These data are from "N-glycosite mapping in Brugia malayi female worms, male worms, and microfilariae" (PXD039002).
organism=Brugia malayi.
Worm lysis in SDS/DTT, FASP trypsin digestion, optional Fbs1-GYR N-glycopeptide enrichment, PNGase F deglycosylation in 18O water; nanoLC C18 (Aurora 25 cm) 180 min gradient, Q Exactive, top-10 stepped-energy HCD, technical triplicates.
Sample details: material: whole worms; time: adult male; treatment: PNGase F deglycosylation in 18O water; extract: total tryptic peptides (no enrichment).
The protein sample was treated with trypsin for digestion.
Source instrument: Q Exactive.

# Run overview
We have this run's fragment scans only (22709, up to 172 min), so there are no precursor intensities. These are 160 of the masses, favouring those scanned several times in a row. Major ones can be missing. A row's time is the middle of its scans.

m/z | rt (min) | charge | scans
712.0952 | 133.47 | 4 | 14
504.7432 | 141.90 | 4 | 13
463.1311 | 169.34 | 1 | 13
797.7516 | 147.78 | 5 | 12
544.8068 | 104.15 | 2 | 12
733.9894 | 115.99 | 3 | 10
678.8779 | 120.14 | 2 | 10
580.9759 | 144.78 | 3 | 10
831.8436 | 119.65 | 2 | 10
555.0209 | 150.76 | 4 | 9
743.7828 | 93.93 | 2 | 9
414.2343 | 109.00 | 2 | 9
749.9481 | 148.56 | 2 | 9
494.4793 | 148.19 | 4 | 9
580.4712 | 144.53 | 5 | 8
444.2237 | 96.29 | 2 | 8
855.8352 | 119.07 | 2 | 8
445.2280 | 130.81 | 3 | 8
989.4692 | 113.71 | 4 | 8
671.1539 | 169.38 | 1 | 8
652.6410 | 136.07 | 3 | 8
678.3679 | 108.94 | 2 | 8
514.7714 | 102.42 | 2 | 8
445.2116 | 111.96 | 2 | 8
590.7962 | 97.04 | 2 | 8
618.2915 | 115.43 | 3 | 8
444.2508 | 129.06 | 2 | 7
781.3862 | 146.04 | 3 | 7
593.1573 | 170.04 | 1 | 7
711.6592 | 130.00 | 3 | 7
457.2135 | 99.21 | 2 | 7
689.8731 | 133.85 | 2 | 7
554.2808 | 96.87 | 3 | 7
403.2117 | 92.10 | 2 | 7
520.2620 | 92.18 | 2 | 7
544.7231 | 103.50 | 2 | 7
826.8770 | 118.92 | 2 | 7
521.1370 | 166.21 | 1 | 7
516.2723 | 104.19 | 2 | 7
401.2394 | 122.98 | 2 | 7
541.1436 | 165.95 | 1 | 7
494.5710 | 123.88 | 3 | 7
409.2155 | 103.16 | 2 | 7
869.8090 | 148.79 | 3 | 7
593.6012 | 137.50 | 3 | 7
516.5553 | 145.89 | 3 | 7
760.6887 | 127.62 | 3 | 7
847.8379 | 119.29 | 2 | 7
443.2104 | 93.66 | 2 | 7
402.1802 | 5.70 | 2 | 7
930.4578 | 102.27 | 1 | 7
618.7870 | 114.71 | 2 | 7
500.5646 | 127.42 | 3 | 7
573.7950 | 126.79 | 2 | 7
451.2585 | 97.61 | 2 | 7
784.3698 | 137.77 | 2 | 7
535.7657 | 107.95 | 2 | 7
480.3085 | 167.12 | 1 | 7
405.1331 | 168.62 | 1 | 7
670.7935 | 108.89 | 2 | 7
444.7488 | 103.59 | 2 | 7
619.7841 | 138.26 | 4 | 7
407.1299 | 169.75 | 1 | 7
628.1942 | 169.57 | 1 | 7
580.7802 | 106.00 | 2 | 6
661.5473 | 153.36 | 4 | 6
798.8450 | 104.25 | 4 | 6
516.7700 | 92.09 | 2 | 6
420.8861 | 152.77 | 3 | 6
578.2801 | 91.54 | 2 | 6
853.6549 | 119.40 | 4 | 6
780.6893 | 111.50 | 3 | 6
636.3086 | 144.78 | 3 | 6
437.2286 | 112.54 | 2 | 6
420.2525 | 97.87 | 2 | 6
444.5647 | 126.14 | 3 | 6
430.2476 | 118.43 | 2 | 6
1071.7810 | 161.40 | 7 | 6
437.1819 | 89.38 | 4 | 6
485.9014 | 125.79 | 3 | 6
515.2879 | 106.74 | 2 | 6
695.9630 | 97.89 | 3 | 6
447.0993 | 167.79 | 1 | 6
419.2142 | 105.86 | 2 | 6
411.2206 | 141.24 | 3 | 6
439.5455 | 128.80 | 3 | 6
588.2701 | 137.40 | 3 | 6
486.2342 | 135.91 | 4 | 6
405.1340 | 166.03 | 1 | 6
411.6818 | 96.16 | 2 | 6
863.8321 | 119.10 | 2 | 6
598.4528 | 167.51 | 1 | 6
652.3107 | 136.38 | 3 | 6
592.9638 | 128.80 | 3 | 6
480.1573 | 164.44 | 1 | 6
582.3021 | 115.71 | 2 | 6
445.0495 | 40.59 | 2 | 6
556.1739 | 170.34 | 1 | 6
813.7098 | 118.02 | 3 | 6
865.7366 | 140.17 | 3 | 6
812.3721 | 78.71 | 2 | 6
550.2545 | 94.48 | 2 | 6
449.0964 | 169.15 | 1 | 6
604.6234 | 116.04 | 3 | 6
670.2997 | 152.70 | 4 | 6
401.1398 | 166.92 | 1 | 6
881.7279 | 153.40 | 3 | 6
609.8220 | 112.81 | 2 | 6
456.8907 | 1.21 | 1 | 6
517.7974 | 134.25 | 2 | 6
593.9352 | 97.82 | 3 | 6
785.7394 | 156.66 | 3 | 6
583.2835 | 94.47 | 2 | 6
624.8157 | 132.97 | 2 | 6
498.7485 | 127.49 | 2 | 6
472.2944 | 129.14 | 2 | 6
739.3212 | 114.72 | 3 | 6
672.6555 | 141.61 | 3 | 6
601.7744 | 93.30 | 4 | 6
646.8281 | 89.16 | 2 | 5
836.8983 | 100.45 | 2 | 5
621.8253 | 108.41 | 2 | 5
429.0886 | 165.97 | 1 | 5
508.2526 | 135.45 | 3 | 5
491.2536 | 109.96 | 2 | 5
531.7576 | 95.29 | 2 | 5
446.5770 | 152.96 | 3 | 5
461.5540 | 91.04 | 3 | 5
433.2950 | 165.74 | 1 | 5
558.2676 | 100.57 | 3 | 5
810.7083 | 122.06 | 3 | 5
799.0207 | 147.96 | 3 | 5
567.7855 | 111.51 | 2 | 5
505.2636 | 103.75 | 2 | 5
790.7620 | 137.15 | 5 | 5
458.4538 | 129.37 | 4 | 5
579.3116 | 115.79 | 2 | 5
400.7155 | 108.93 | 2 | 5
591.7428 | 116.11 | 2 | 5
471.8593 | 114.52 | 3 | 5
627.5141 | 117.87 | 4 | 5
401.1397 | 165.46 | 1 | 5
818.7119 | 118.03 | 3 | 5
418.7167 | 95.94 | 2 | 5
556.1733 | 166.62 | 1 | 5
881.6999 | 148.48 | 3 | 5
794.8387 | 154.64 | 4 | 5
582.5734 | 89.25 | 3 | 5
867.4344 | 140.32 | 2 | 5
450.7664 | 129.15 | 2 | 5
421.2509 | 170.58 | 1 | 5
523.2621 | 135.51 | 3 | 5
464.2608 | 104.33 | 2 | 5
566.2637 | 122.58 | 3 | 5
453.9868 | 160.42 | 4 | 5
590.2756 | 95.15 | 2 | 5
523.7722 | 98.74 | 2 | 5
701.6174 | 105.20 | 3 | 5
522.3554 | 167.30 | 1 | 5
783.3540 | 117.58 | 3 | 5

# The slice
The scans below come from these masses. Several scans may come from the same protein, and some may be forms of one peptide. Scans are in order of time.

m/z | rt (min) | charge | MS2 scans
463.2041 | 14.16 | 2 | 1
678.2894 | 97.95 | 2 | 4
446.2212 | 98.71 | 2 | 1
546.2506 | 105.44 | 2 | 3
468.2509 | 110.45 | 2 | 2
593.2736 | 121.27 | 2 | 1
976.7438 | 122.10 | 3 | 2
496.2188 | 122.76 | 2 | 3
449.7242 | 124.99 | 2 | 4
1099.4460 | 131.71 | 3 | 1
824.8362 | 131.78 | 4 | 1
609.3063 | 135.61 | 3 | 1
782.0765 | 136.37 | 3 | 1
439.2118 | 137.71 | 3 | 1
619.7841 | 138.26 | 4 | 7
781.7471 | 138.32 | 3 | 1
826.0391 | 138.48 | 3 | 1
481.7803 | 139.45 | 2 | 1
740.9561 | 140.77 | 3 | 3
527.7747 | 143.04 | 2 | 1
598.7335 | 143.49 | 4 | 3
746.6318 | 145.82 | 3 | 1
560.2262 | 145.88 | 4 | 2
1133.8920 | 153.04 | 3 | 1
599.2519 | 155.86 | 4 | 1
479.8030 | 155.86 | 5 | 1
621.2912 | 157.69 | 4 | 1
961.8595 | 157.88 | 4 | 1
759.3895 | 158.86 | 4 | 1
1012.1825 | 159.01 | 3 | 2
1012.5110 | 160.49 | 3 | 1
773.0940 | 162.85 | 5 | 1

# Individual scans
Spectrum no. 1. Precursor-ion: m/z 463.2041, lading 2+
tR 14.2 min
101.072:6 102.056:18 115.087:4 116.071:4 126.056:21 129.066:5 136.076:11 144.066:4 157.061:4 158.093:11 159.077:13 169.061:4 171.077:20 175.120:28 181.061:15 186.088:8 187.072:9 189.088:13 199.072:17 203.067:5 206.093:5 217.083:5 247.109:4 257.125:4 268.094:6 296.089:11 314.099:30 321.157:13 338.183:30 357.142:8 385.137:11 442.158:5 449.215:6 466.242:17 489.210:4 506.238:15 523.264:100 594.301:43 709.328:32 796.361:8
Peak labels: 175.120 y1+; 338.183 y2+; 466.242 y3+; 523.264 y4+; 594.301 y5+; 709.328 y6+; 796.361 y7+; 217.083 b2+; 158.093 y1-NH3+; 321.157 y2-NH3+; 449.215 y3-NH3+; 506.238 y4-NH3+; 199.072 b2-H2O+; 314.099 b3-H2O+; 385.137 b4-H2O+; 442.158 b5-H2O+; 102.056 a1+; 189.088 a2+; 129.066 int AG; 159.077 int DA-CO; 186.088 int GQ; 187.072 int DA; 203.067 int SD; 257.125 int AGQ; 101.072 Q immonium; 136.076 Y immonium
ID: ESDAGQYR
Reliability: very strong
Protein: UNC-52/Perlecan, putative (Bm8494, A0A4E9FES7)

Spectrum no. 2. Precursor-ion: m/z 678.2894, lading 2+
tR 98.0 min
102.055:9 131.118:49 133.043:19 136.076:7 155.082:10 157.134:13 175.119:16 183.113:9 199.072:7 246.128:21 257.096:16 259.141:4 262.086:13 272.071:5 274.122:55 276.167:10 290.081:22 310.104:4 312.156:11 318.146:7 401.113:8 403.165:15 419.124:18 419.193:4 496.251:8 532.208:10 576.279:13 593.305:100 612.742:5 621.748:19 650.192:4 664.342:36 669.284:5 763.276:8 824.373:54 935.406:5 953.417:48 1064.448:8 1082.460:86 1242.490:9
Peak labels: 175.119 y1+; 276.167 y2+; 496.251 y4+; 593.305 y5+; 664.342 y6+; 824.373 y7+; 953.417 y8+; 1082.460 y9+; 1242.490 y10+; 621.748 y10++; 274.122 b2+; 403.165 b3+; 532.208 b4+; 763.276 b6+; 259.141 y2-NH3+; 576.279 y5-NH3+; 935.406 y8-H2O+; 1064.448 y9-H2O+; 612.742 y10-H2O++; 246.128 a2+; 669.284 precursor-H2O++; 155.082 int PG; 262.086 int C(+57.02)E-CO; 272.071 int C(+57.02)E-H2O; 290.081 int C(+57.02)E; 318.146 int PGY; 401.113 int C(+57.02)EE-H2O; 419.124 int C(+57.02)EE; 419.193 int PGYT; 102.055 E immonium; 133.043 C(cam) immonium; 136.076 Y immonium
ID: LC(+57.02)EEC(+57.02)APGYTR
Reliability: very strong
Protein: UNC-52/Perlecan, putative (Bm8494, A0A4E9FES7)

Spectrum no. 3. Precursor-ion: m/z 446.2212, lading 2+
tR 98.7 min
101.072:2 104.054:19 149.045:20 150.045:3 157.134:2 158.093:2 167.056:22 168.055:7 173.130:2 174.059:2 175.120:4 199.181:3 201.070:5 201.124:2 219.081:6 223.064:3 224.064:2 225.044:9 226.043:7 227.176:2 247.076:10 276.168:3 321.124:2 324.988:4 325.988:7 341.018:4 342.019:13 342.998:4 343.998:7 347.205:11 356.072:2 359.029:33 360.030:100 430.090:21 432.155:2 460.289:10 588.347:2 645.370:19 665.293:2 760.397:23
Peak labels: 175.120 y1+; 276.168 y2+; 347.205 y3+; 460.289 y4+; 588.347 y5+; 645.370 y6+; 760.397 y7+; 247.076 b2+; 432.155 b4+; 158.093 y1-NH3+; 219.081 a2+; 101.072 Q immonium; 104.054 M immonium
ID: MDGQLATR
Reliability: very strong
Protein: UNC-52/Perlecan, putative (Bm8494, A0A4E9FES7)

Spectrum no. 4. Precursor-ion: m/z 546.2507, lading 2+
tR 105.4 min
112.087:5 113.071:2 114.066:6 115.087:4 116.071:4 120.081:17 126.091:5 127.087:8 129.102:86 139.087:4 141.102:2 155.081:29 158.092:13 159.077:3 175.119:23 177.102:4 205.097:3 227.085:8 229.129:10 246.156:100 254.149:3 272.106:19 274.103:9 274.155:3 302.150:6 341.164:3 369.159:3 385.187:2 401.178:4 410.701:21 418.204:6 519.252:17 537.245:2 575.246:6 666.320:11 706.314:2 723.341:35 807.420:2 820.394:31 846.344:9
Peak labels: 175.119 y1+; 246.156 y2+; 418.204 y4+; 519.252 y5+; 666.320 y6+; 723.341 y7+; 820.394 y8+; 410.701 y8++; 272.106 b2+; 369.159 b3+; 846.344 b8+; 158.092 y1-NH3+; 229.129 y2-NH3+; 401.178 y4-NH3+; 706.314 y7-NH3+; 341.164 a3+; 537.245 precursor-H2O++; 127.087 int PG-CO; 155.081 int PG; 159.077 int TG; 177.102 int GF-CO; 205.097 int GF; 274.103 int TGD; 302.150 int PGF; 575.246 int PGFTGD; 112.087 R-NH3 immonium; 120.081 F immonium
ID: C(+39.99)KPGFTGDAR
Reliability: moderate
Protein: UNC-52/Perlecan, putative (Bm8494, A0A4E9FES7), if the peptide is right

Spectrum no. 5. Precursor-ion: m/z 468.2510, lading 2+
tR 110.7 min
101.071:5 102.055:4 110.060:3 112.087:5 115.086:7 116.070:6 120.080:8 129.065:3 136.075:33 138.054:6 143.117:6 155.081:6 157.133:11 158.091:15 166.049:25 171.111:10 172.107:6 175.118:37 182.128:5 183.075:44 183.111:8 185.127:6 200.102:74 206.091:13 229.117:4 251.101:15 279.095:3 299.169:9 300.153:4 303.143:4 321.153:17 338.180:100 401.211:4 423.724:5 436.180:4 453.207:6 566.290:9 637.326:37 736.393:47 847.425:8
Peak labels: 175.118 y1+; 338.180 y2+; 453.207 y3+; 566.290 y4+; 637.326 y5+; 736.393 y6+; 200.102 b2+; 299.169 b3+; 158.091 y1-NH3+; 321.153 y2-NH3+; 436.180 y3-NH3+; 847.425 y7-NH3+; 423.724 y7-H2O++; 183.075 b2-NH3+; 172.107 a2+; 143.117 int VA-CO; 157.133 int AI-CO; 171.111 int VA; 185.127 int AI; 229.117 int ID; 251.101 int DY-CO; 279.095 int DY; 300.153 int AID; 101.071 Q immonium; 112.087 R-NH3 immonium; 136.075 Y immonium
ID: AQVAIDYR
Reliability: very strong
Protein: UNC-52/Perlecan, putative (Bm8494, A0A4E9FES7)

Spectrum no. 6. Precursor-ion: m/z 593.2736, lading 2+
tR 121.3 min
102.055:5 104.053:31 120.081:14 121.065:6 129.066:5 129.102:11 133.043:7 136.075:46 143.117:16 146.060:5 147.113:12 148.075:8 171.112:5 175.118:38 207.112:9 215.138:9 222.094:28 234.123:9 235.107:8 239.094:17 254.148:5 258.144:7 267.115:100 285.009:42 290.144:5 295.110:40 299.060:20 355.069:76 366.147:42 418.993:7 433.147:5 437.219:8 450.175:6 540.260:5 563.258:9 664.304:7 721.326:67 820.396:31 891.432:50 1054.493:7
Peak labels: 175.118 y1+; 290.144 y2+; 450.175 y3+; 563.258 y4+; 664.304 y5+; 721.326 y6+; 820.396 y7+; 891.432 y8+; 1054.493 y9+; 295.110 b2+; 366.147 b3+; 433.147 y3-NH3+; 267.115 a2+; 143.117 int AV-CO; 171.112 int AV; 207.112 int YA-CO; 215.138 int TL; 235.107 int YA; 258.144 int VGT; 104.053 M immonium; 133.043 C(cam) immonium; 136.075 Y immonium
ID: MYAVGTLC(+57.02)DR
Reliability: very strong
Protein: UNC-52/Perlecan, putative (Bm8494, A0A4E9FES7)

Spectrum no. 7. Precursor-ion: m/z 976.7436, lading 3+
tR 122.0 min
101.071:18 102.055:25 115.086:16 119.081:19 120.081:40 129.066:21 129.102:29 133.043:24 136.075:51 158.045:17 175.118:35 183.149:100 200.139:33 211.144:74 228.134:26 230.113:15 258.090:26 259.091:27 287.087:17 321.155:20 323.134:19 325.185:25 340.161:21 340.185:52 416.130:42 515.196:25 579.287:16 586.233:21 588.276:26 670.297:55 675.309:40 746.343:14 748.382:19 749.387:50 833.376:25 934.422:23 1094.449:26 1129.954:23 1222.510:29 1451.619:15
Peak labels: 175.118 y1+; 588.276 y4+; 675.309 y5+; 746.343 y6+; 833.376 y7+; 934.422 y8+; 1094.449 y9+; 1222.510 y10+; 1451.619 y12+; 1129.954 y19++; 340.161 b3+; 670.297 b6+; 321.155 y2-NH3+; 323.134 b3-NH3+; 101.071 Q immonium; 120.081 F immonium; 133.043 C(cam) immonium; 136.075 Y immonium
ID: NPQGC(+57.02)IPC(+57.02)FC(+57.02)SGVTQQC(+57.02)TSASSYYR
Reliability: strong
Protein: UNC-52/Perlecan, putative (Bm8494, A0A4E9FES7)

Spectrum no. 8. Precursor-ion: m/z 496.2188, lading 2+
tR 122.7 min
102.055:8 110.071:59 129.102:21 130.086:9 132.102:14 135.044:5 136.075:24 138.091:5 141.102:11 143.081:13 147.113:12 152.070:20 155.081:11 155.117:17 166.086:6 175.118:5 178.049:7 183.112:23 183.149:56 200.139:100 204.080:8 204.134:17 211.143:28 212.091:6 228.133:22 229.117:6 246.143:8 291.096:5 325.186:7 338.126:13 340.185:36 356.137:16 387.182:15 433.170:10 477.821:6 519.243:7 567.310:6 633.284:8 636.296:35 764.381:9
Peak labels: 147.113 y1+; 204.134 y2+; 636.296 y6+; 387.182 y7++; 356.137 b3+; 129.102 y1-H2O+; 130.086 y1-NH3+; 338.126 b3-H2O+; 433.170 int PGYD; 110.071 H immonium; 136.075 Y immonium
ID: SMHPGYDGK
Reliability: very strong
Protein: UNC-52/Perlecan, putative (Bm8494, A0A4E9FES7)

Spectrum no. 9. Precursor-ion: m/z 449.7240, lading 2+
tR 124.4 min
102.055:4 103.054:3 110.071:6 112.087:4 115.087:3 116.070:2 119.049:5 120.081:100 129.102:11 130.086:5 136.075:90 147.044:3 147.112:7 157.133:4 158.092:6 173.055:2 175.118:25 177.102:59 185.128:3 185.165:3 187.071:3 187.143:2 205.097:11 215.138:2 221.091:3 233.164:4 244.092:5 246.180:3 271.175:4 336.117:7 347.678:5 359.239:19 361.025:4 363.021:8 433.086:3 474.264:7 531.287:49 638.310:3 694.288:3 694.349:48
Peak labels: 175.118 y1+; 359.239 y3+; 474.264 y4+; 531.287 y5+; 694.349 y6+; 347.678 y6++; 205.097 b2+; 158.092 y1-NH3+; 271.175 y2-NH3+; 177.102 a2+; 157.133 int AL-CO; 173.055 int GD; 185.128 int AL; 187.071 int DA; 221.091 int YG; 244.092 int GDA; 336.117 int YGD; 112.087 R-NH3 immonium; 120.081 F immonium; 136.075 Y immonium
ID: GFYGDALR
Reliability: very strong
Protein: UNC-52/Perlecan, putative (Bm8494, A0A4E9FES7)

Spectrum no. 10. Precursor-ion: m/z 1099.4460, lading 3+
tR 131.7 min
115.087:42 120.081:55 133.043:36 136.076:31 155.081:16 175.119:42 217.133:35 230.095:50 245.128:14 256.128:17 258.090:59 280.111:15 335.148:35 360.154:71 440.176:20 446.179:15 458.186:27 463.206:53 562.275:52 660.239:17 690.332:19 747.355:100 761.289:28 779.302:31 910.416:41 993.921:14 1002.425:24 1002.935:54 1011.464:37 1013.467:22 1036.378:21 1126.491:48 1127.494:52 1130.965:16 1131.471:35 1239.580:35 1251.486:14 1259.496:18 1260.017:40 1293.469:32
Peak labels: 175.119 y1+; 335.148 y2+; 463.206 y3+; 562.275 y4+; 690.332 y5+; 747.355 y6+; 910.416 y7+; 1011.464 y8+; 1126.491 y9+; 1239.580 y10+; 1002.425 y17++; 1130.965 y19++; 256.128 b3+; 779.302 b7+; 1036.378 b9+; 1293.469 b11+; 446.179 y3-NH3+; 993.921 y17-NH3++; 660.239 b6-H2O+; 761.289 b7-H2O+; 155.081 int PG; 217.133 int PF-CO; 230.095 int PC(+57.02)-CO; 245.128 int PF; 258.090 int PC(+57.02); 360.154 int PFD; 458.186 int PGTSD; 120.081 F immonium; 133.043 C(cam) immonium; 136.076 Y immonium; 1002.935 y17++ 13C; 1127.494 y9+ 13C; 1131.471 y19++ 13C
ID: GTPFDC(+57.02)TPC(+57.02)PC(+57.02)PGTSDC(+57.02)FLDTYGQVQC(+57.02)R
Reliability: very strong
Protein: UNC-52/Perlecan, putative (Bm8494, A0A4E9FES7)

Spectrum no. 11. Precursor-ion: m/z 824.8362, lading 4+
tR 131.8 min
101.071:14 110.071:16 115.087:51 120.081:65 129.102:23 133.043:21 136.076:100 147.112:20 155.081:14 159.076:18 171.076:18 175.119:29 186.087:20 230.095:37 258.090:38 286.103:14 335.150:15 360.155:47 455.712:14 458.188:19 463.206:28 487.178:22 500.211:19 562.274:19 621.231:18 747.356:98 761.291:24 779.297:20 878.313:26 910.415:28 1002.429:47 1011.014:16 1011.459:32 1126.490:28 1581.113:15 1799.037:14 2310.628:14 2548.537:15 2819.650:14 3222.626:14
The same neutral mass as scan 10, at another charge and at about the same time. Recurring here: that scan's y2+, y3+, y4+, y6+, y7+, y8+, y9+ and y17++.
Peak labels: 175.119 y1+; 335.150 y2+; 463.206 y3+; 562.274 y4+; 747.356 y6+; 910.415 y7+; 455.712 y7++; 1011.459 y8+; 1126.490 y9+; 1002.429 y17++; 159.076 b2+; 779.297 b7+; 500.211 b5-H2O+; 761.291 b7-H2O+; 155.081 int PG; 186.087 int GQ; 230.095 int PC(+57.02)-CO; 258.090 int PC(+57.02); 360.155 int PFD; 458.188 int PGTSD; 621.231 int PFDC(+57.02)T; 101.071 Q immonium; 120.081 F immonium; 133.043 C(cam) immonium; 136.076 Y immonium
ID: GTPFDC(+57.02)TPC(+57.02)PC(+57.02)PGTSDC(+57.02)FLDTYGQVQC(+57.02)R
Reliability: strong
Protein: UNC-52/Perlecan, putative (Bm8494, A0A4E9FES7)

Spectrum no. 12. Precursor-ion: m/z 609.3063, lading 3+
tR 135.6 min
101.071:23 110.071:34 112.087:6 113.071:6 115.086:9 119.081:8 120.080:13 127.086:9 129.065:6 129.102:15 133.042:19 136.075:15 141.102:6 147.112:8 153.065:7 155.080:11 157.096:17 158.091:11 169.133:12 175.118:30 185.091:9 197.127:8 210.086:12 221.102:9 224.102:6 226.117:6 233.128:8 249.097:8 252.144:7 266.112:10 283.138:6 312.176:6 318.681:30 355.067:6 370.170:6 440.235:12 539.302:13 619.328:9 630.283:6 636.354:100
Peak labels: 175.118 y1+; 312.176 y2+; 440.235 y3+; 539.302 y4+; 636.354 y5+; 318.681 y5++; 185.091 b2+; 370.170 b4+; 158.091 y1-NH3+; 619.328 y5-NH3+; 157.096 a2+; 169.133 int PV-CO; 197.127 int PV; 226.117 int PQ; 283.138 int PQG; 101.071 Q immonium; 110.071 H immonium; 112.087 R-NH3 immonium; 133.042 C(cam) immonium; 136.075 Y immonium
ID: SPQGP(+15.99)YLGTC(+57.02)IPVQHR
Reliability: very weak
Protein: UNC-52/Perlecan, putative (Bm8494, A0A4E9FES7), if the peptide is right

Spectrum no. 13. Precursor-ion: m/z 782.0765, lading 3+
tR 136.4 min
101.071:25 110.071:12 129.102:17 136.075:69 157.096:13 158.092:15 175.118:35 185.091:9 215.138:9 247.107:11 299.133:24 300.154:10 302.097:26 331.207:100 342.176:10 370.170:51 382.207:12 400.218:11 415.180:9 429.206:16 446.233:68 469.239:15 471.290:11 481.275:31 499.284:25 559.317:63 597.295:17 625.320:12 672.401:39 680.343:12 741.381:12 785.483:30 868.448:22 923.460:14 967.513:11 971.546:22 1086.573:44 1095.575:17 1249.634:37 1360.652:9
Peak labels: 175.118 y1+; 331.207 y3+; 446.233 y4+; 559.317 y5+; 672.401 y6+; 785.483 y7+; 971.546 y9+; 1086.573 y10+; 1249.634 y11+; 625.320 y11++; 923.460 y17++; 157.096 b2+; 499.284 b6+; 868.448 b10+; 967.513 b11+; 1095.575 b12+; 158.092 y1-NH3+; 429.206 y4-NH3+; 680.343 y12-H2O++; 481.275 b6-H2O+; 129.102 a2+; 471.290 a6+; 185.091 int PS; 299.133 int PSN; 300.154 int GEL; 302.097 int DGE; 370.170 int PSNA; 415.180 int DGEL; 469.239 int PSNAV; 597.295 int PSNAVQ; 101.071 Q immonium; 136.075 Y immonium
ID: VGTAGLPSNAVQYDGELIIN(+0.98)GVR
Reliability: very strong
Protein: UNC-52/Perlecan, putative (Bm8494, A0A4E9FES7)

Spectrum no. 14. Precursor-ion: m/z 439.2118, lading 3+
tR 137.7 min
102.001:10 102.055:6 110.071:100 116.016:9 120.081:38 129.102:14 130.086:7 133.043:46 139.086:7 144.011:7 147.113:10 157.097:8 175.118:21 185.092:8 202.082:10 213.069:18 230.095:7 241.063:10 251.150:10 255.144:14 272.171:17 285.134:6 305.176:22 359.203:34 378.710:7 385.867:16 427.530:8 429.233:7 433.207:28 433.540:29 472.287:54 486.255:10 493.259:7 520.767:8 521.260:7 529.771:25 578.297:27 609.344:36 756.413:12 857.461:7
Peak labels: 175.118 y1+; 272.171 y2+; 359.203 y3+; 472.287 y4+; 609.344 y5+; 305.176 y5++; 756.413 y6+; 378.710 y6++; 857.461 y7+; 429.233 y7++; 486.255 y8++; 529.771 y9++; 578.297 y10++; 385.867 y10+++; 255.144 y2-NH3+; 520.767 y9-H2O++; 521.260 y9-NH3++; 133.043 a1+; 230.095 a2+; 433.207 precursor-H2O+++; 157.097 int PS-CO; 185.092 int PS; 202.082 int SN; 251.150 int HL; 285.134 int FH; 110.071 H immonium; 120.081 F immonium; 433.540 precursor-H2O+++ 13C
ID: C(+57.02)PSNTFHLSPR
Reliability: very strong
Protein: UNC-52/Perlecan, putative (Bm8494, A0A4E9FES7)

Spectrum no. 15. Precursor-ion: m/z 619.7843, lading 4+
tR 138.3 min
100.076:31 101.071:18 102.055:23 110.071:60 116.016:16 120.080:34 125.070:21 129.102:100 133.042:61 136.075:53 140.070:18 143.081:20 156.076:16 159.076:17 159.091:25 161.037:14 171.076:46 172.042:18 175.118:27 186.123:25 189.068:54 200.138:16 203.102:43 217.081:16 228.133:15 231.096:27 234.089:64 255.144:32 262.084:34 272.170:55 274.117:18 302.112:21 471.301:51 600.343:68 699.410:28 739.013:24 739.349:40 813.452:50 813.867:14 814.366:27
Peak labels: 175.118 y1+; 272.170 y2+; 471.301 y4+; 600.343 y5+; 699.410 y6+; 813.452 y7+; 739.013 y21+++; 262.084 b2+; 255.144 y2-NH3+; 133.042 a1+; 234.089 a2+; 159.076 int TG; 200.138 int AK; 217.081 int TD; 228.133 int LN; 101.071 Q immonium; 102.055 E immonium; 110.071 H immonium; 120.080 F immonium; 739.349 y21+++ 13C
ID: C(+57.02)TGSGDHQFATDDGTLNVEAKPR
Reliability: strong
Protein: UNC-52/Perlecan, putative (Bm8494, A0A4E9FES7)

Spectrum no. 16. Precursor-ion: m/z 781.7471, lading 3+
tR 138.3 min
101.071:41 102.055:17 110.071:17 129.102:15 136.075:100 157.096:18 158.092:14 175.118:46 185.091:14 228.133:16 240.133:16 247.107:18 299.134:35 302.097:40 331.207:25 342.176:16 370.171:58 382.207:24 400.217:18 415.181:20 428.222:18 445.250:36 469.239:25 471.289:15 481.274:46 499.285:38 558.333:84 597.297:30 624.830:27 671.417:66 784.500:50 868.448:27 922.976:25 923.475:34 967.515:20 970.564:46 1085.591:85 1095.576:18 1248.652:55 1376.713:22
Against scan 13, this peptide measures about 0.99 Da lighter. Shared peaks include that scan's b2+, b6+, b10+, b11+, b12+, y1+ and y3+. Shifted by that mass: that scan's y4+ to 445.250, y5+ to 558.333, y6+ to 671.417, y7+ to 784.500, y9+ to 970.564.
Peak labels: 175.118 y1+; 331.207 y3+; 445.250 y4+; 558.333 y5+; 671.417 y6+; 784.500 y7+; 970.564 y9+; 1085.591 y10+; 1248.652 y11+; 624.830 y11++; 1376.713 y12+; 922.976 y17++; 157.096 b2+; 499.285 b6+; 868.448 b10+; 967.515 b11+; 1095.576 b12+; 158.092 y1-NH3+; 428.222 y4-NH3+; 240.133 b3-H2O+; 481.274 b6-H2O+; 129.102 a2+; 471.289 a6+; 185.091 int PS; 228.133 int VQ; 299.134 int PSN; 302.097 int DGE; 370.171 int PSNA; 415.181 int DGEL; 469.239 int PSNAV; 597.297 int PSNAVQ; 101.071 Q immonium; 102.055 E immonium; 136.075 Y immonium; 923.475 y17++ 13C
ID: VGTAGLPSNAVQYDGELIINGVR
Reliability: very strong
Protein: UNC-52/Perlecan, putative (Bm8494, A0A4E9FES7)

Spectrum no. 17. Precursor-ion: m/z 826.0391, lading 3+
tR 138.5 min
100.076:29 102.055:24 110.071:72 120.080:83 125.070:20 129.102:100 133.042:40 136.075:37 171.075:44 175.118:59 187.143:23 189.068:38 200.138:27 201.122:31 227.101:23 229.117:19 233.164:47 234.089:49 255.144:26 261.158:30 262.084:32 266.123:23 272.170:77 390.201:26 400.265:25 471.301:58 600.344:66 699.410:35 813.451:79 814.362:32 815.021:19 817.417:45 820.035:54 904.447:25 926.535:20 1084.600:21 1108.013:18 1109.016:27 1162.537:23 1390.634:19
Same neutral mass as scan 15, in a different charge state and at about the same time. Shared peaks include that scan's b2+, y1+, y2+, y4+, y5+, y6+ and y7+.
Peak labels: 175.118 y1+; 272.170 y2+; 400.265 y3+; 471.301 y4+; 600.344 y5+; 699.410 y6+; 813.451 y7+; 926.535 y8+; 1084.600 y10+; 1108.013 y21++; 262.084 b2+; 255.144 y2-NH3+; 133.042 a1+; 234.089 a2+; 820.035 precursor-H2O+++; 200.138 int AK; 201.122 int VE-CO; 229.117 int VE; 266.123 int HQ; 102.055 E immonium; 110.071 H immonium; 120.080 F immonium
ID: C(+57.02)TGSGDHQFATDDGTLNVEAKPR
Reliability: strong
Protein: UNC-52/Perlecan, putative (Bm8494, A0A4E9FES7)

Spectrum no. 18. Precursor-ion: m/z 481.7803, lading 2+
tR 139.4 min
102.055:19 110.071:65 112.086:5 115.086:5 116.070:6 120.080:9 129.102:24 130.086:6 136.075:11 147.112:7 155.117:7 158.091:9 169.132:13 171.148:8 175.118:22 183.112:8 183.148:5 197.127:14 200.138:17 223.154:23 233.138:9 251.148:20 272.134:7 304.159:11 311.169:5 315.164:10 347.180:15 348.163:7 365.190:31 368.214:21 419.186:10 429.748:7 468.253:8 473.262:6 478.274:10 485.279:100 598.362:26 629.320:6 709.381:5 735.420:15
Peak labels: 175.118 y1+; 485.279 y5+; 598.362 y6+; 735.420 y7+; 368.214 y7++; 365.190 b3+; 478.274 b4+; 158.091 y1-NH3+; 272.134 y3-NH3+; 468.253 y5-NH3+; 347.180 b3-H2O+; 348.163 b3-NH3+; 200.138 a2+; 473.262 precursor-NH3++; 169.132 int PV-CO; 197.127 int PV; 223.154 int LH-CO; 251.148 int LH; 311.169 int PVGG; 110.071 H immonium; 112.086 R-NH3 immonium
ID: NLHIPVGGR
Reliability: very strong
Protein: UNC-52/Perlecan, putative (Bm8494, A0A4E9FES7)

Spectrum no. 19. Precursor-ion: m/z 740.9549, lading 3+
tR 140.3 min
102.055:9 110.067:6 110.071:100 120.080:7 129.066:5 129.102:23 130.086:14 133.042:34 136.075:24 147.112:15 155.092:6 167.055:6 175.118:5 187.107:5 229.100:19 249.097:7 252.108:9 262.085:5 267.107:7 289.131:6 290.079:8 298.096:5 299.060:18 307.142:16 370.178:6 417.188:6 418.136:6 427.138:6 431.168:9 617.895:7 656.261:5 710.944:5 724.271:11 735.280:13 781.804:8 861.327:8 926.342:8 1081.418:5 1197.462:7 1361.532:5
Peak labels: 147.112 y1+; 307.142 y2+; 724.271 y5+; 861.327 y6+; 431.168 y6++; 1081.418 y8+; 656.261 y10++; 781.804 y12++; 926.342 y14++; 617.895 y14+++; 370.178 b3+; 1197.462 b10+; 129.102 y1-H2O+; 130.086 y1-NH3+; 289.131 y2-H2O+; 417.188 y3-H2O+; 229.100 a2+; 735.280 precursor-NH3+++; 249.097 int EH-H2O; 252.108 int HN; 262.085 int C(+57.02)E-CO; 267.107 int EH; 290.079 int C(+57.02)E; 298.096 int HC(+57.02); 418.136 int C(+57.02)EQ; 427.138 int C(+57.02)EH; 102.055 E immonium; 110.071 H immonium; 133.042 C(cam) immonium; 136.075 Y immonium
ID: C(+39.99)LLC(+57.02)EHNTEGYHC(+57.02)EQC(+57.02)K
Reliability: moderate
Protein: UNC-52/Perlecan, putative (Bm8494, A0A4E9FES7), if the peptide is right

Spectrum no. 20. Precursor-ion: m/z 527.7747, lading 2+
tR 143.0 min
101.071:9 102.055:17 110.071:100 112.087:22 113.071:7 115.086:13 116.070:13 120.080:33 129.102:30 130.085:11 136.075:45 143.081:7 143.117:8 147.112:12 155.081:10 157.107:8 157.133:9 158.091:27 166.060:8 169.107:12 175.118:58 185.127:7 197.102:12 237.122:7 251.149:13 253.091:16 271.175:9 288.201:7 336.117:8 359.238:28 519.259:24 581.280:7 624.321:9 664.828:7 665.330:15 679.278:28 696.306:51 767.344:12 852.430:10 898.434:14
Peak labels: 175.118 y1+; 288.201 y2+; 359.238 y3+; 898.434 y8+; 581.280 b5+; 696.306 b6+; 767.344 b7+; 157.107 y1-H2O+; 158.091 y1-NH3+; 271.175 y2-NH3+; 197.102 b2-NH3+; 679.278 b6-NH3+; 519.259 precursor-NH3++; 157.133 int AL-CO; 185.127 int AL; 336.117 int YGD; 112.087 R-NH3 immonium; 120.080 F immonium; 136.075 Y immonium
ID: RGFYGDALR
Reliability: very strong
Protein: UNC-52/Perlecan, putative (Bm8494, A0A4E9FES7)

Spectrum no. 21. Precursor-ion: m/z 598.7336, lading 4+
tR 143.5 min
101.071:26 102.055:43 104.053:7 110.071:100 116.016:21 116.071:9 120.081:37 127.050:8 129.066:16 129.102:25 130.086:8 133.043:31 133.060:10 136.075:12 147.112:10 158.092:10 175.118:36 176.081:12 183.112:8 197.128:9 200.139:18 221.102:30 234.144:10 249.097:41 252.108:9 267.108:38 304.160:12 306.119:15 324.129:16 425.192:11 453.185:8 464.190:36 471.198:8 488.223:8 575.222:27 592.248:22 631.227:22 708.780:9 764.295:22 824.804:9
Peak labels: 175.118 y1+; 304.160 y2+; 464.190 y3+; 592.248 y4+; 764.295 y6+; 824.804 y13++; 267.108 b2+; 324.129 b3+; 471.198 b4+; 631.227 b5+; 158.092 y1-NH3+; 575.222 y4-NH3+; 249.097 b2-H2O+; 306.119 b3-H2O+; 453.185 b4-H2O+; 102.055 a1+; 252.108 int HN; 101.071 Q immonium; 110.071 H immonium; 120.081 F immonium; 133.043 C(cam) immonium
ID: EHGFC(+57.02)LDC(+57.02)QHNTEGDQC(+57.02)ER
Reliability: very strong
Protein: UNC-52/Perlecan, putative (Bm8494, A0A4E9FES7)

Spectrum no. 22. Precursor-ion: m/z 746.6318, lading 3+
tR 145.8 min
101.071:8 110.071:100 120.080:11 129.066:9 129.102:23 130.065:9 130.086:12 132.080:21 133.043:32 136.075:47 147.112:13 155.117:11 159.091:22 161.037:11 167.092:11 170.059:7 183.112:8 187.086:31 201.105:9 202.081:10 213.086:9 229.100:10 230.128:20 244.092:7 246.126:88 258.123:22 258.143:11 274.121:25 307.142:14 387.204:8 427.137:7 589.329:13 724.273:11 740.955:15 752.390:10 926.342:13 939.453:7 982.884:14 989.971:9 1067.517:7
Peak labels: 147.112 y1+; 307.142 y2+; 724.273 y5+; 926.342 y14++; 982.884 y15++; 274.121 b2+; 387.204 b3+; 129.102 y1-H2O+; 130.086 y1-NH3+; 133.043 a1+; 246.126 a2+; 740.955 precursor-NH3+++; 427.137 int C(+57.02)EH; 101.071 Q immonium; 110.071 H immonium; 136.075 Y immonium
ID: C(+57.02)LLC(+57.02)EHNTEGYHC(+57.02)EQC(+57.02)K
Reliability: strong
Protein: UNC-52/Perlecan, putative (Bm8494, A0A4E9FES7)

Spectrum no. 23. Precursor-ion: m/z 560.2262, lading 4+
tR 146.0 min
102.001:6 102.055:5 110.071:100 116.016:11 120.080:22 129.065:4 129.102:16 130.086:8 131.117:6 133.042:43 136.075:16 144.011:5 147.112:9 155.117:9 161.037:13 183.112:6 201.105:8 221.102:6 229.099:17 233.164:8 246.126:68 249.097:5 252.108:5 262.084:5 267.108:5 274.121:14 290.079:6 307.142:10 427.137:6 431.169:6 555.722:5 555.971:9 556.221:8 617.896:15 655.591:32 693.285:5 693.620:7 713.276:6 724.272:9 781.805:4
Same neutral mass as scan 22, in a different charge state and at about the same time. Shared peaks include that scan's b2+, y1+, y2+ and y5+.
Peak labels: 147.112 y1+; 307.142 y2+; 724.272 y5+; 431.169 y6++; 713.276 y11++; 781.805 y12++; 617.896 y14+++; 655.591 y15+++; 693.285 y16+++; 274.121 b2+; 129.102 y1-H2O+; 130.086 y1-NH3+; 133.042 a1+; 246.126 a2+; 555.722 precursor-H2O++++; 555.971 precursor-NH3++++; 249.097 int EH-H2O; 252.108 int HN; 262.084 int C(+57.02)E-CO; 267.108 int EH; 290.079 int C(+57.02)E; 427.137 int C(+57.02)EH; 102.055 E immonium; 110.071 H immonium; 136.075 Y immonium; 556.221 precursor-NH3++++ 13C; 693.620 y16+++ 13C
ID: C(+57.02)LLC(+57.02)EHNTEGYHC(+57.02)EQC(+57.02)K
Reliability: very strong
Protein: UNC-52/Perlecan, putative (Bm8494, A0A4E9FES7)

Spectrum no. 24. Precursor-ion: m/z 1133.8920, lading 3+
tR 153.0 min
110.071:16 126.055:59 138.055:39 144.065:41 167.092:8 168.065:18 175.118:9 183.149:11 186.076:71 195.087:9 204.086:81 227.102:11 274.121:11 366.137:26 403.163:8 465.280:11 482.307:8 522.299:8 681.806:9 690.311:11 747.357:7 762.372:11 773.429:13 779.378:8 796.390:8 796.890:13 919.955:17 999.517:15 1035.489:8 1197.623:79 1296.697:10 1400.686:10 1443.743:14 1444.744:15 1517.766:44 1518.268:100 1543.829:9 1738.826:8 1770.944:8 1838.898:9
Peak labels: 175.118 y1+; 482.307 y4+; 773.429 y7+; 999.517 y9+; 1197.623 y11+; 1296.697 y12+; 274.121 b2+; 403.163 b3+; 1035.489 b9+; 690.311 b12++; 796.390 b14++; 1738.826 b15+; 465.280 y4-NH3+; 522.299 y5-NH3+; 681.806 b12-NH3++; 138.055 HexNAc fragment; 144.065 HexNAc fragment; 168.065 HexNAc-2H2O; 186.076 HexNAc-H2O; 204.086 HexNAc; 366.137 HexHexNAc; 1517.766 Y0++; 167.092 int GH-CO; 195.087 int GH; 227.102 int EP; 110.071 H immonium; 796.890 b14++ 13C; 1518.268 Y0++ 13C
ID: IC(+57.02)EPIGHVEETNIVFVPTPEAYGPPIR with O-linked sugar of composition HexNAc1Hex1 (+365.132 Da) (unlocalised)
Reliability: strong
Protein: UNC-52/Perlecan, putative (Bm8494, A0A4E9FES7)

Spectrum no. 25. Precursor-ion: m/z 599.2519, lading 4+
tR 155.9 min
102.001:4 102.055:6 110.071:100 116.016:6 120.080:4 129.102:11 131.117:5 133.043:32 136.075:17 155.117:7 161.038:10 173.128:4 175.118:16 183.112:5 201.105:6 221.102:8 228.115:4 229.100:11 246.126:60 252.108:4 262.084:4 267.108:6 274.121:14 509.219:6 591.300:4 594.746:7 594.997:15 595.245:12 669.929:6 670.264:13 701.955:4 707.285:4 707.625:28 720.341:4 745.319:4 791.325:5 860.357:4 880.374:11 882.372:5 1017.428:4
Compared with scan 23, this peptide measures about 156.10 Da heavier. Recurring here: that scan's b2+. Moved by the same mass, divided by the ion's charge: scan 23's y5+ to 880.374 (y6+ here), y6++ to 509.219 (y7++ here), y11++ to 791.325 (y12++ here), y14+++ to 669.929 (y15+++ here), y15+++ to 707.625 (y16+++ here).
Peak labels: 175.118 y1+; 591.300 y4+; 720.341 y5+; 880.374 y6+; 1017.428 y7+; 509.219 y7++; 791.325 y12++; 669.929 y15+++; 707.625 y16+++; 745.319 y17+++; 274.121 b2+; 133.043 a1+; 246.126 a2+; 594.746 precursor-H2O++++; 594.997 precursor-NH3++++; 252.108 int HN; 267.108 int EH; 102.055 E immonium; 110.071 H immonium; 136.075 Y immonium; 595.245 precursor-NH3++++ 13C; 670.264 y15+++ 13C
ID: C(+57.02)LLC(+57.02)EHNTEGYHC(+57.02)EQC(+57.02)KR
Reliability: very strong
Protein: UNC-52/Perlecan, putative (Bm8494, A0A4E9FES7)

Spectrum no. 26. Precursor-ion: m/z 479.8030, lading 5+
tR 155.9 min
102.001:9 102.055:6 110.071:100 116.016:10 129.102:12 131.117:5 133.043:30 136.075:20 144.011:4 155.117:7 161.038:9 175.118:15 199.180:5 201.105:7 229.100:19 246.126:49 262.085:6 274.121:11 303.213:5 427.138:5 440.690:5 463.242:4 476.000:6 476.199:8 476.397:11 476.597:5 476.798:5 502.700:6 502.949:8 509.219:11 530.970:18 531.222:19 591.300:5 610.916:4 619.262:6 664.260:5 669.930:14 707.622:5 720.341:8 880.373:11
Peak labels: 175.118 y1+; 303.213 y2+; 463.242 y3+; 591.300 y4+; 720.341 y5+; 880.373 y6+; 440.690 y6++; 509.219 y7++; 619.262 y9++; 669.930 y15+++; 707.622 y16+++; 274.121 b2+; 133.043 a1+; 246.126 a2+; 476.000 precursor-H2O^5; 476.199 precursor-NH3^5; 427.138 int C(+57.02)EH; 102.055 E immonium; 110.071 H immonium; 136.075 Y immonium; 476.397 precursor-NH3^5 13C; 476.597 precursor-NH3^5 13C2; 476.798 precursor-NH3^5 13C3
ID: C(+57.02)LLC(+57.02)EHNTEGYHC(+57.02)EQC(+57.02)KR picked at isotope +1
Reliability: very strong
Protein: UNC-52/Perlecan, putative (Bm8494, A0A4E9FES7)

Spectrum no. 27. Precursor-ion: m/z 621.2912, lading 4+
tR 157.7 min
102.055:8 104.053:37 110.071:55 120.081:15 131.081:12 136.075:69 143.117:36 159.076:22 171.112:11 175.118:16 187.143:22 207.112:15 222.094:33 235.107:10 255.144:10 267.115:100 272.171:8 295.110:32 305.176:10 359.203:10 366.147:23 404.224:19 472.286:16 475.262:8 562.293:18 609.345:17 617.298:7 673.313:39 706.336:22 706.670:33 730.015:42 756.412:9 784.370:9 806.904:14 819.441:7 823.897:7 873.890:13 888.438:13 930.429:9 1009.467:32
Compared with scan 14, this peptide measures about 1166.52 Da heavier. Recurring here: that scan's y1+, y2+, y3+, y4+, y5+, y5++ and y6+.
Peak labels: 175.118 y1+; 272.171 y2+; 359.203 y3+; 472.286 y4+; 609.345 y5+; 305.176 y5++; 756.412 y6+; 873.890 y14++; 930.429 y15++; 1009.467 y17++; 673.313 y17+++; 706.336 y18+++; 730.015 y19+++; 784.370 y20+++; 295.110 b2+; 366.147 b3+; 255.144 y2-NH3+; 267.115 a2+; 131.081 int GT-CO; 143.117 int AV-CO; 159.076 int GT; 171.112 int AV; 207.112 int YA-CO; 235.107 int YA; 104.053 M immonium; 110.071 H immonium; 120.081 F immonium; 136.075 Y immonium; 706.670 y18+++ 13C
ID: MYAVGTLC(+57.02)DRC(+57.02)PSNTFHLSPR
Reliability: very strong
Protein: UNC-52/Perlecan, putative (Bm8494, A0A4E9FES7)

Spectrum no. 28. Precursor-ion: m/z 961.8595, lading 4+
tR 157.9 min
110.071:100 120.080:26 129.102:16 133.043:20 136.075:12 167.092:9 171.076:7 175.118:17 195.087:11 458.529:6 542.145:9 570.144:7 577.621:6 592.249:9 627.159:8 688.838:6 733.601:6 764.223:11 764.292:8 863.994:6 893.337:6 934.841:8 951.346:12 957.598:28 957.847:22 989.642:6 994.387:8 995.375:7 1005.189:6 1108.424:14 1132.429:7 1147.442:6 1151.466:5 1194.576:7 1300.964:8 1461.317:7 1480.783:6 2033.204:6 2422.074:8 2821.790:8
Peak labels: 175.118 y1+; 592.249 y4+; 764.292 y6+; 893.337 y7+; 994.387 y8+; 1108.424 y9+; 570.144 b4+; 627.159 b5+; 764.223 b6+; 542.145 a4+; 957.598 precursor-NH3++++; 167.092 int HG-CO; 195.087 int HG; 110.071 H immonium; 120.080 F immonium; 133.043 C(cam) immonium; 957.847 precursor-NH3++++ 13C
ID: C(+39.99)EC(+57.02)HGHASQC(+57.02)DKEHGFC(+57.02)LDC(+57.02)QHNTEGDQC(+57.02)ER
Reliability: very weak
Protein: UNC-52/Perlecan, putative (Bm8494, A0A4E9FES7), if the peptide is right

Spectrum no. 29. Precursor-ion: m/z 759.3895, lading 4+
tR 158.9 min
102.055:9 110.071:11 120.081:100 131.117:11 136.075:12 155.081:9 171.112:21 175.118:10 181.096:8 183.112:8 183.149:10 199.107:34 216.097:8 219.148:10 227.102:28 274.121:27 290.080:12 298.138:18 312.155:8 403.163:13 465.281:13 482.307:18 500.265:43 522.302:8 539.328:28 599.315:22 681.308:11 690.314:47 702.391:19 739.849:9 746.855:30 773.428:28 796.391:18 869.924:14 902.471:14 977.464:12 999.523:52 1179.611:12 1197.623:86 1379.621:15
Peak labels: 175.118 y1+; 482.307 y4+; 539.328 y5+; 702.391 y6+; 773.428 y7+; 902.471 y8+; 999.523 y9+; 500.265 y9++; 1197.623 y11+; 599.315 y11++; 274.121 b2+; 403.163 b3+; 1379.621 b12+; 690.314 b12++; 746.855 b13++; 796.391 b14++; 869.924 b15++; 465.281 y4-NH3+; 522.302 y5-NH3+; 1179.611 y11-H2O+; 681.308 b12-H2O++; 155.081 int GP; 171.112 int IG; 181.096 int PT-H2O; 199.107 int PT; 216.097 int TN; 227.102 int EP; 290.080 int C(+57.02)E; 298.138 int PEA; 102.055 E immonium; 110.071 H immonium; 120.081 F immonium; 136.075 Y immonium
ID: IC(+57.02)EPIGHVEETNIVFVPTPEAYGPPIR
Reliability: very strong
Protein: UNC-52/Perlecan, putative (Bm8494, A0A4E9FES7)

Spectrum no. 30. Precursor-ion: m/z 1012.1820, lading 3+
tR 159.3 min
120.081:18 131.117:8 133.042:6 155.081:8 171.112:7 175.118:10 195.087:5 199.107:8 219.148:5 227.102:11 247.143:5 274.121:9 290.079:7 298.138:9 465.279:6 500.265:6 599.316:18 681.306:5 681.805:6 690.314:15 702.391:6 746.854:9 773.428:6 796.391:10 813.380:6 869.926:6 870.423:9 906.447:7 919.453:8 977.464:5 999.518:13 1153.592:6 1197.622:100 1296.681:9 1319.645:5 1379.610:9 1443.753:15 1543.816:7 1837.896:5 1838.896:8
Same neutral mass as scan 29, in a different charge state and at about the same time. The peaks in common include scan 29's b15++, y1+, y6+, y7+, y9+, y9++, y11+ and y11++.
Peak labels: 175.118 y1+; 702.391 y6+; 773.428 y7+; 999.518 y9+; 500.265 y9++; 1197.622 y11+; 599.316 y11++; 1296.681 y12+; 1443.753 y13+; 274.121 b2+; 906.447 b8+; 1379.610 b12+; 690.314 b12++; 746.854 b13++; 796.391 b14++; 869.926 b15++; 1837.896 b16+; 919.453 b16++; 465.279 y4-NH3+; 681.306 b12-H2O++; 681.805 b12-NH3++; 155.081 int GP; 171.112 int IG; 195.087 int GH; 199.107 int PT; 219.148 int VF-CO; 227.102 int EP; 247.143 int VF; 290.079 int C(+57.02)E; 298.138 int PEA; 120.081 F immonium; 133.042 C(cam) immonium; 870.423 b15++ 13C; 1838.896 b16+ 13C
ID: IC(+57.02)EPIGHVEETNIVFVPTPEAYGPPIR
Reliability: strong
Protein: UNC-52/Perlecan, putative (Bm8494, A0A4E9FES7)

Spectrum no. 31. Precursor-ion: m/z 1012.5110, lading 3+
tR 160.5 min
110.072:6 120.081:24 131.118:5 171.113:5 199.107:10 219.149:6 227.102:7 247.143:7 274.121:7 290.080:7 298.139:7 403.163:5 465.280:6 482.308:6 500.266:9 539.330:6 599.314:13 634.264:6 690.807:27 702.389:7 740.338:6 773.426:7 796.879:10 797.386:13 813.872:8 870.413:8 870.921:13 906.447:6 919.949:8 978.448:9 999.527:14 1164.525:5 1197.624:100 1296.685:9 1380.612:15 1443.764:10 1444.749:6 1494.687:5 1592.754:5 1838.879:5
Against scan 29, the neutral mass is about 0.98 Da heavier. The peaks in common include scan 29's y4+, y5+, y6+, y7+, y9+, y9++, y11+ and y11++. Moved by the same mass, divided by the ion's charge: scan 29's b12+ to 1380.612, b12++ to 690.807, b14++ to 796.879, b15++ to 870.413.
Peak labels: 482.308 y4+; 539.330 y5+; 702.389 y6+; 773.426 y7+; 999.527 y9+; 500.266 y9++; 1197.624 y11+; 599.314 y11++; 1296.685 y12+; 1443.764 y13+; 274.121 b2+; 403.163 b3+; 906.447 b8+; 1164.525 b10+; 1380.612 b12+; 690.807 b12++; 1592.754 b14+; 796.879 b14++; 870.413 b15++; 1838.879 b16+; 919.949 b16++; 465.280 y4-NH3+; 171.113 int IG; 199.107 int PT; 219.149 int VF-CO; 227.102 int EP; 247.143 int VF; 290.080 int C(+57.02)E; 298.139 int PEA; 110.072 H immonium; 120.081 F immonium; 797.386 b14++ 13C; 870.921 b15++ 13C
ID: IC(+57.02)EPIGHVEETN(+0.98)IVFVPTPEAYGPPIR
Reliability: very strong
Protein: UNC-52/Perlecan, putative (Bm8494, A0A4E9FES7)

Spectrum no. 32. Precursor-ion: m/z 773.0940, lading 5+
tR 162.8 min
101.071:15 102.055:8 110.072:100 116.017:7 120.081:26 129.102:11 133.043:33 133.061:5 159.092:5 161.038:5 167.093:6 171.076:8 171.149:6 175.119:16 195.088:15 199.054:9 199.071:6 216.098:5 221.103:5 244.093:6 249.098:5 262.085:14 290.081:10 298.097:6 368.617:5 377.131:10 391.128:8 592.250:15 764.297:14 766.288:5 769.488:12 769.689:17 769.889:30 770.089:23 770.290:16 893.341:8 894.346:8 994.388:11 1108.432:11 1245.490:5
Against scan 21, the neutral mass is about 1469.53 Da heavier. Shared peaks include scan 21's y1+, y4+ and y6+.
Peak labels: 175.119 y1+; 592.250 y4+; 764.297 y6+; 893.341 y7+; 994.388 y8+; 1108.432 y9+; 1245.490 y10+; 290.081 b2+; 391.128 b6++; 133.043 a1+; 262.085 a2+; 769.488 precursor-H2O^5; 769.689 precursor-NH3^5; 167.093 int HG-CO; 195.088 int HG; 216.098 int SQ; 244.093 int DQ; 298.097 int C(+57.02)H; 101.071 Q immonium; 102.055 E immonium; 110.072 H immonium; 120.081 F immonium; 769.889 precursor-NH3^5 13C; 770.089 precursor-NH3^5 13C2; 770.290 precursor-NH3^5 13C3; 894.346 y7+ 13C
ID: C(+57.02)EC(+57.02)HGHASQC(+57.02)DKEHGFC(+57.02)LDC(+57.02)QHNTEGDQC(+57.02)ER
Reliability: strong
Protein: UNC-52/Perlecan, putative (Bm8494, A0A4E9FES7)

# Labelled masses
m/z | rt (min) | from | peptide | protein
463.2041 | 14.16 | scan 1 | ESDAGQYR | UNC-52/Perlecan, putative (A0A4E9FES7)
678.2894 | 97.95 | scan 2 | LC(+57.02)EEC(+57.02)APGYTR | UNC-52/Perlecan, putative (A0A4E9FES7)
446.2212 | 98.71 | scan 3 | MDGQLATR | UNC-52/Perlecan, putative (A0A4E9FES7)
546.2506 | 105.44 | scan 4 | C(+39.99)KPGFTGDAR (uncertain) | UNC-52/Perlecan, putative (A0A4E9FES7), if the peptide is right
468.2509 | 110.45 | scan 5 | AQVAIDYR | UNC-52/Perlecan, putative (A0A4E9FES7)
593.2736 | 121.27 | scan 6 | MYAVGTLC(+57.02)DR | UNC-52/Perlecan, putative (A0A4E9FES7)
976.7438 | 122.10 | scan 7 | NPQGC(+57.02)IPC(+57.02)FC(+57.02)SGVTQQC(+57.02)TSASSYYR | UNC-52/Perlecan, putative (A0A4E9FES7)
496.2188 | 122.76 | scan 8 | SMHPGYDGK | UNC-52/Perlecan, putative (A0A4E9FES7)
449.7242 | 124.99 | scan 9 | GFYGDALR | UNC-52/Perlecan, putative (A0A4E9FES7)
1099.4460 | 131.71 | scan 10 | GTPFDC(+57.02)TPC(+57.02)PC(+57.02)PGTSDC(+57.02)FLDTYGQVQC(+57.02)R | UNC-52/Perlecan, putative (A0A4E9FES7)
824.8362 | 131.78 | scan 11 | GTPFDC(+57.02)TPC(+57.02)PC(+57.02)PGTSDC(+57.02)FLDTYGQVQC(+57.02)R | UNC-52/Perlecan, putative (A0A4E9FES7)
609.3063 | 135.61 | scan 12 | SPQGP(+15.99)YLGTC(+57.02)IPVQHR (only a guess) | UNC-52/Perlecan, putative (A0A4E9FES7), if the peptide is right
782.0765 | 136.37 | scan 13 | VGTAGLPSNAVQYDGELIIN(+0.98)GVR | UNC-52/Perlecan, putative (A0A4E9FES7)
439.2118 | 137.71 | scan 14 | C(+57.02)PSNTFHLSPR | UNC-52/Perlecan, putative (A0A4E9FES7)
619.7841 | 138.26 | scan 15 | C(+57.02)TGSGDHQFATDDGTLNVEAKPR | UNC-52/Perlecan, putative (A0A4E9FES7)
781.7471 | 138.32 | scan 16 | VGTAGLPSNAVQYDGELIINGVR | UNC-52/Perlecan, putative (A0A4E9FES7)
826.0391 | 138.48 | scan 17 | C(+57.02)TGSGDHQFATDDGTLNVEAKPR | UNC-52/Perlecan, putative (A0A4E9FES7)
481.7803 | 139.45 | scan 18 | NLHIPVGGR | UNC-52/Perlecan, putative (A0A4E9FES7)
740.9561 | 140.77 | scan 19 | C(+39.99)LLC(+57.02)EHNTEGYHC(+57.02)EQC(+57.02)K (uncertain) | UNC-52/Perlecan, putative (A0A4E9FES7), if the peptide is right
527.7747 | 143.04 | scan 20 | RGFYGDALR | UNC-52/Perlecan, putative (A0A4E9FES7)
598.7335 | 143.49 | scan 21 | EHGFC(+57.02)LDC(+57.02)QHNTEGDQC(+57.02)ER | UNC-52/Perlecan, putative (A0A4E9FES7)
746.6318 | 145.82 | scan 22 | C(+57.02)LLC(+57.02)EHNTEGYHC(+57.02)EQC(+57.02)K | UNC-52/Perlecan, putative (A0A4E9FES7)
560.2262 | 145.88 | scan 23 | C(+57.02)LLC(+57.02)EHNTEGYHC(+57.02)EQC(+57.02)K | UNC-52/Perlecan, putative (A0A4E9FES7)
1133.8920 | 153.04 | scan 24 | IC(+57.02)EPIGHVEETNIVFVPTPEAYGPPIR plus O-linked sugar of composition HexNAc1Hex1 (+365.132 Da), site not determined | UNC-52/Perlecan, putative (A0A4E9FES7)
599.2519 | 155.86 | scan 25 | C(+57.02)LLC(+57.02)EHNTEGYHC(+57.02)EQC(+57.02)KR | UNC-52/Perlecan, putative (A0A4E9FES7)
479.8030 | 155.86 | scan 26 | C(+57.02)LLC(+57.02)EHNTEGYHC(+57.02)EQC(+57.02)KR picked at isotope +1 | UNC-52/Perlecan, putative (A0A4E9FES7)
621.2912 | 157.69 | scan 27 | MYAVGTLC(+57.02)DRC(+57.02)PSNTFHLSPR | UNC-52/Perlecan, putative (A0A4E9FES7)
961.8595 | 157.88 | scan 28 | C(+39.99)EC(+57.02)HGHASQC(+57.02)DKEHGFC(+57.02)LDC(+57.02)QHNTEGDQC(+57.02)ER (only a guess) | UNC-52/Perlecan, putative (A0A4E9FES7), if the peptide is right
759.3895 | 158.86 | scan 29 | IC(+57.02)EPIGHVEETNIVFVPTPEAYGPPIR | UNC-52/Perlecan, putative (A0A4E9FES7)
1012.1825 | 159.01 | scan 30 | IC(+57.02)EPIGHVEETNIVFVPTPEAYGPPIR | UNC-52/Perlecan, putative (A0A4E9FES7)
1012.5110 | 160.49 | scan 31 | IC(+57.02)EPIGHVEETN(+0.98)IVFVPTPEAYGPPIR | UNC-52/Perlecan, putative (A0A4E9FES7)
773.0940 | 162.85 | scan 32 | C(+57.02)EC(+57.02)HGHASQC(+57.02)DKEHGFC(+57.02)LDC(+57.02)QHNTEGDQC(+57.02)ER | UNC-52/Perlecan, putative (A0A4E9FES7)

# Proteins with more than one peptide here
- Scans 1, 2, 3, 5, 6, 7, 8, 9, 10, 11, 13, 14, 15, 16, 17, 18, 20, 21, 22, 23, 24, 25, 26, 27, 29, 30, 31 and 32: 20 peptides of UNC-52/Perlecan, putative (Bm8494, A0A4E9FES7). These scans cover residues 671-679, 684-737, 856-863, 948-978, 1020-1073, 1083-1093, 1105-1131, 1139-1147 and 1169-1222 of its 3391 residues. Scans 4, 12, 19 and 28 may belong here too.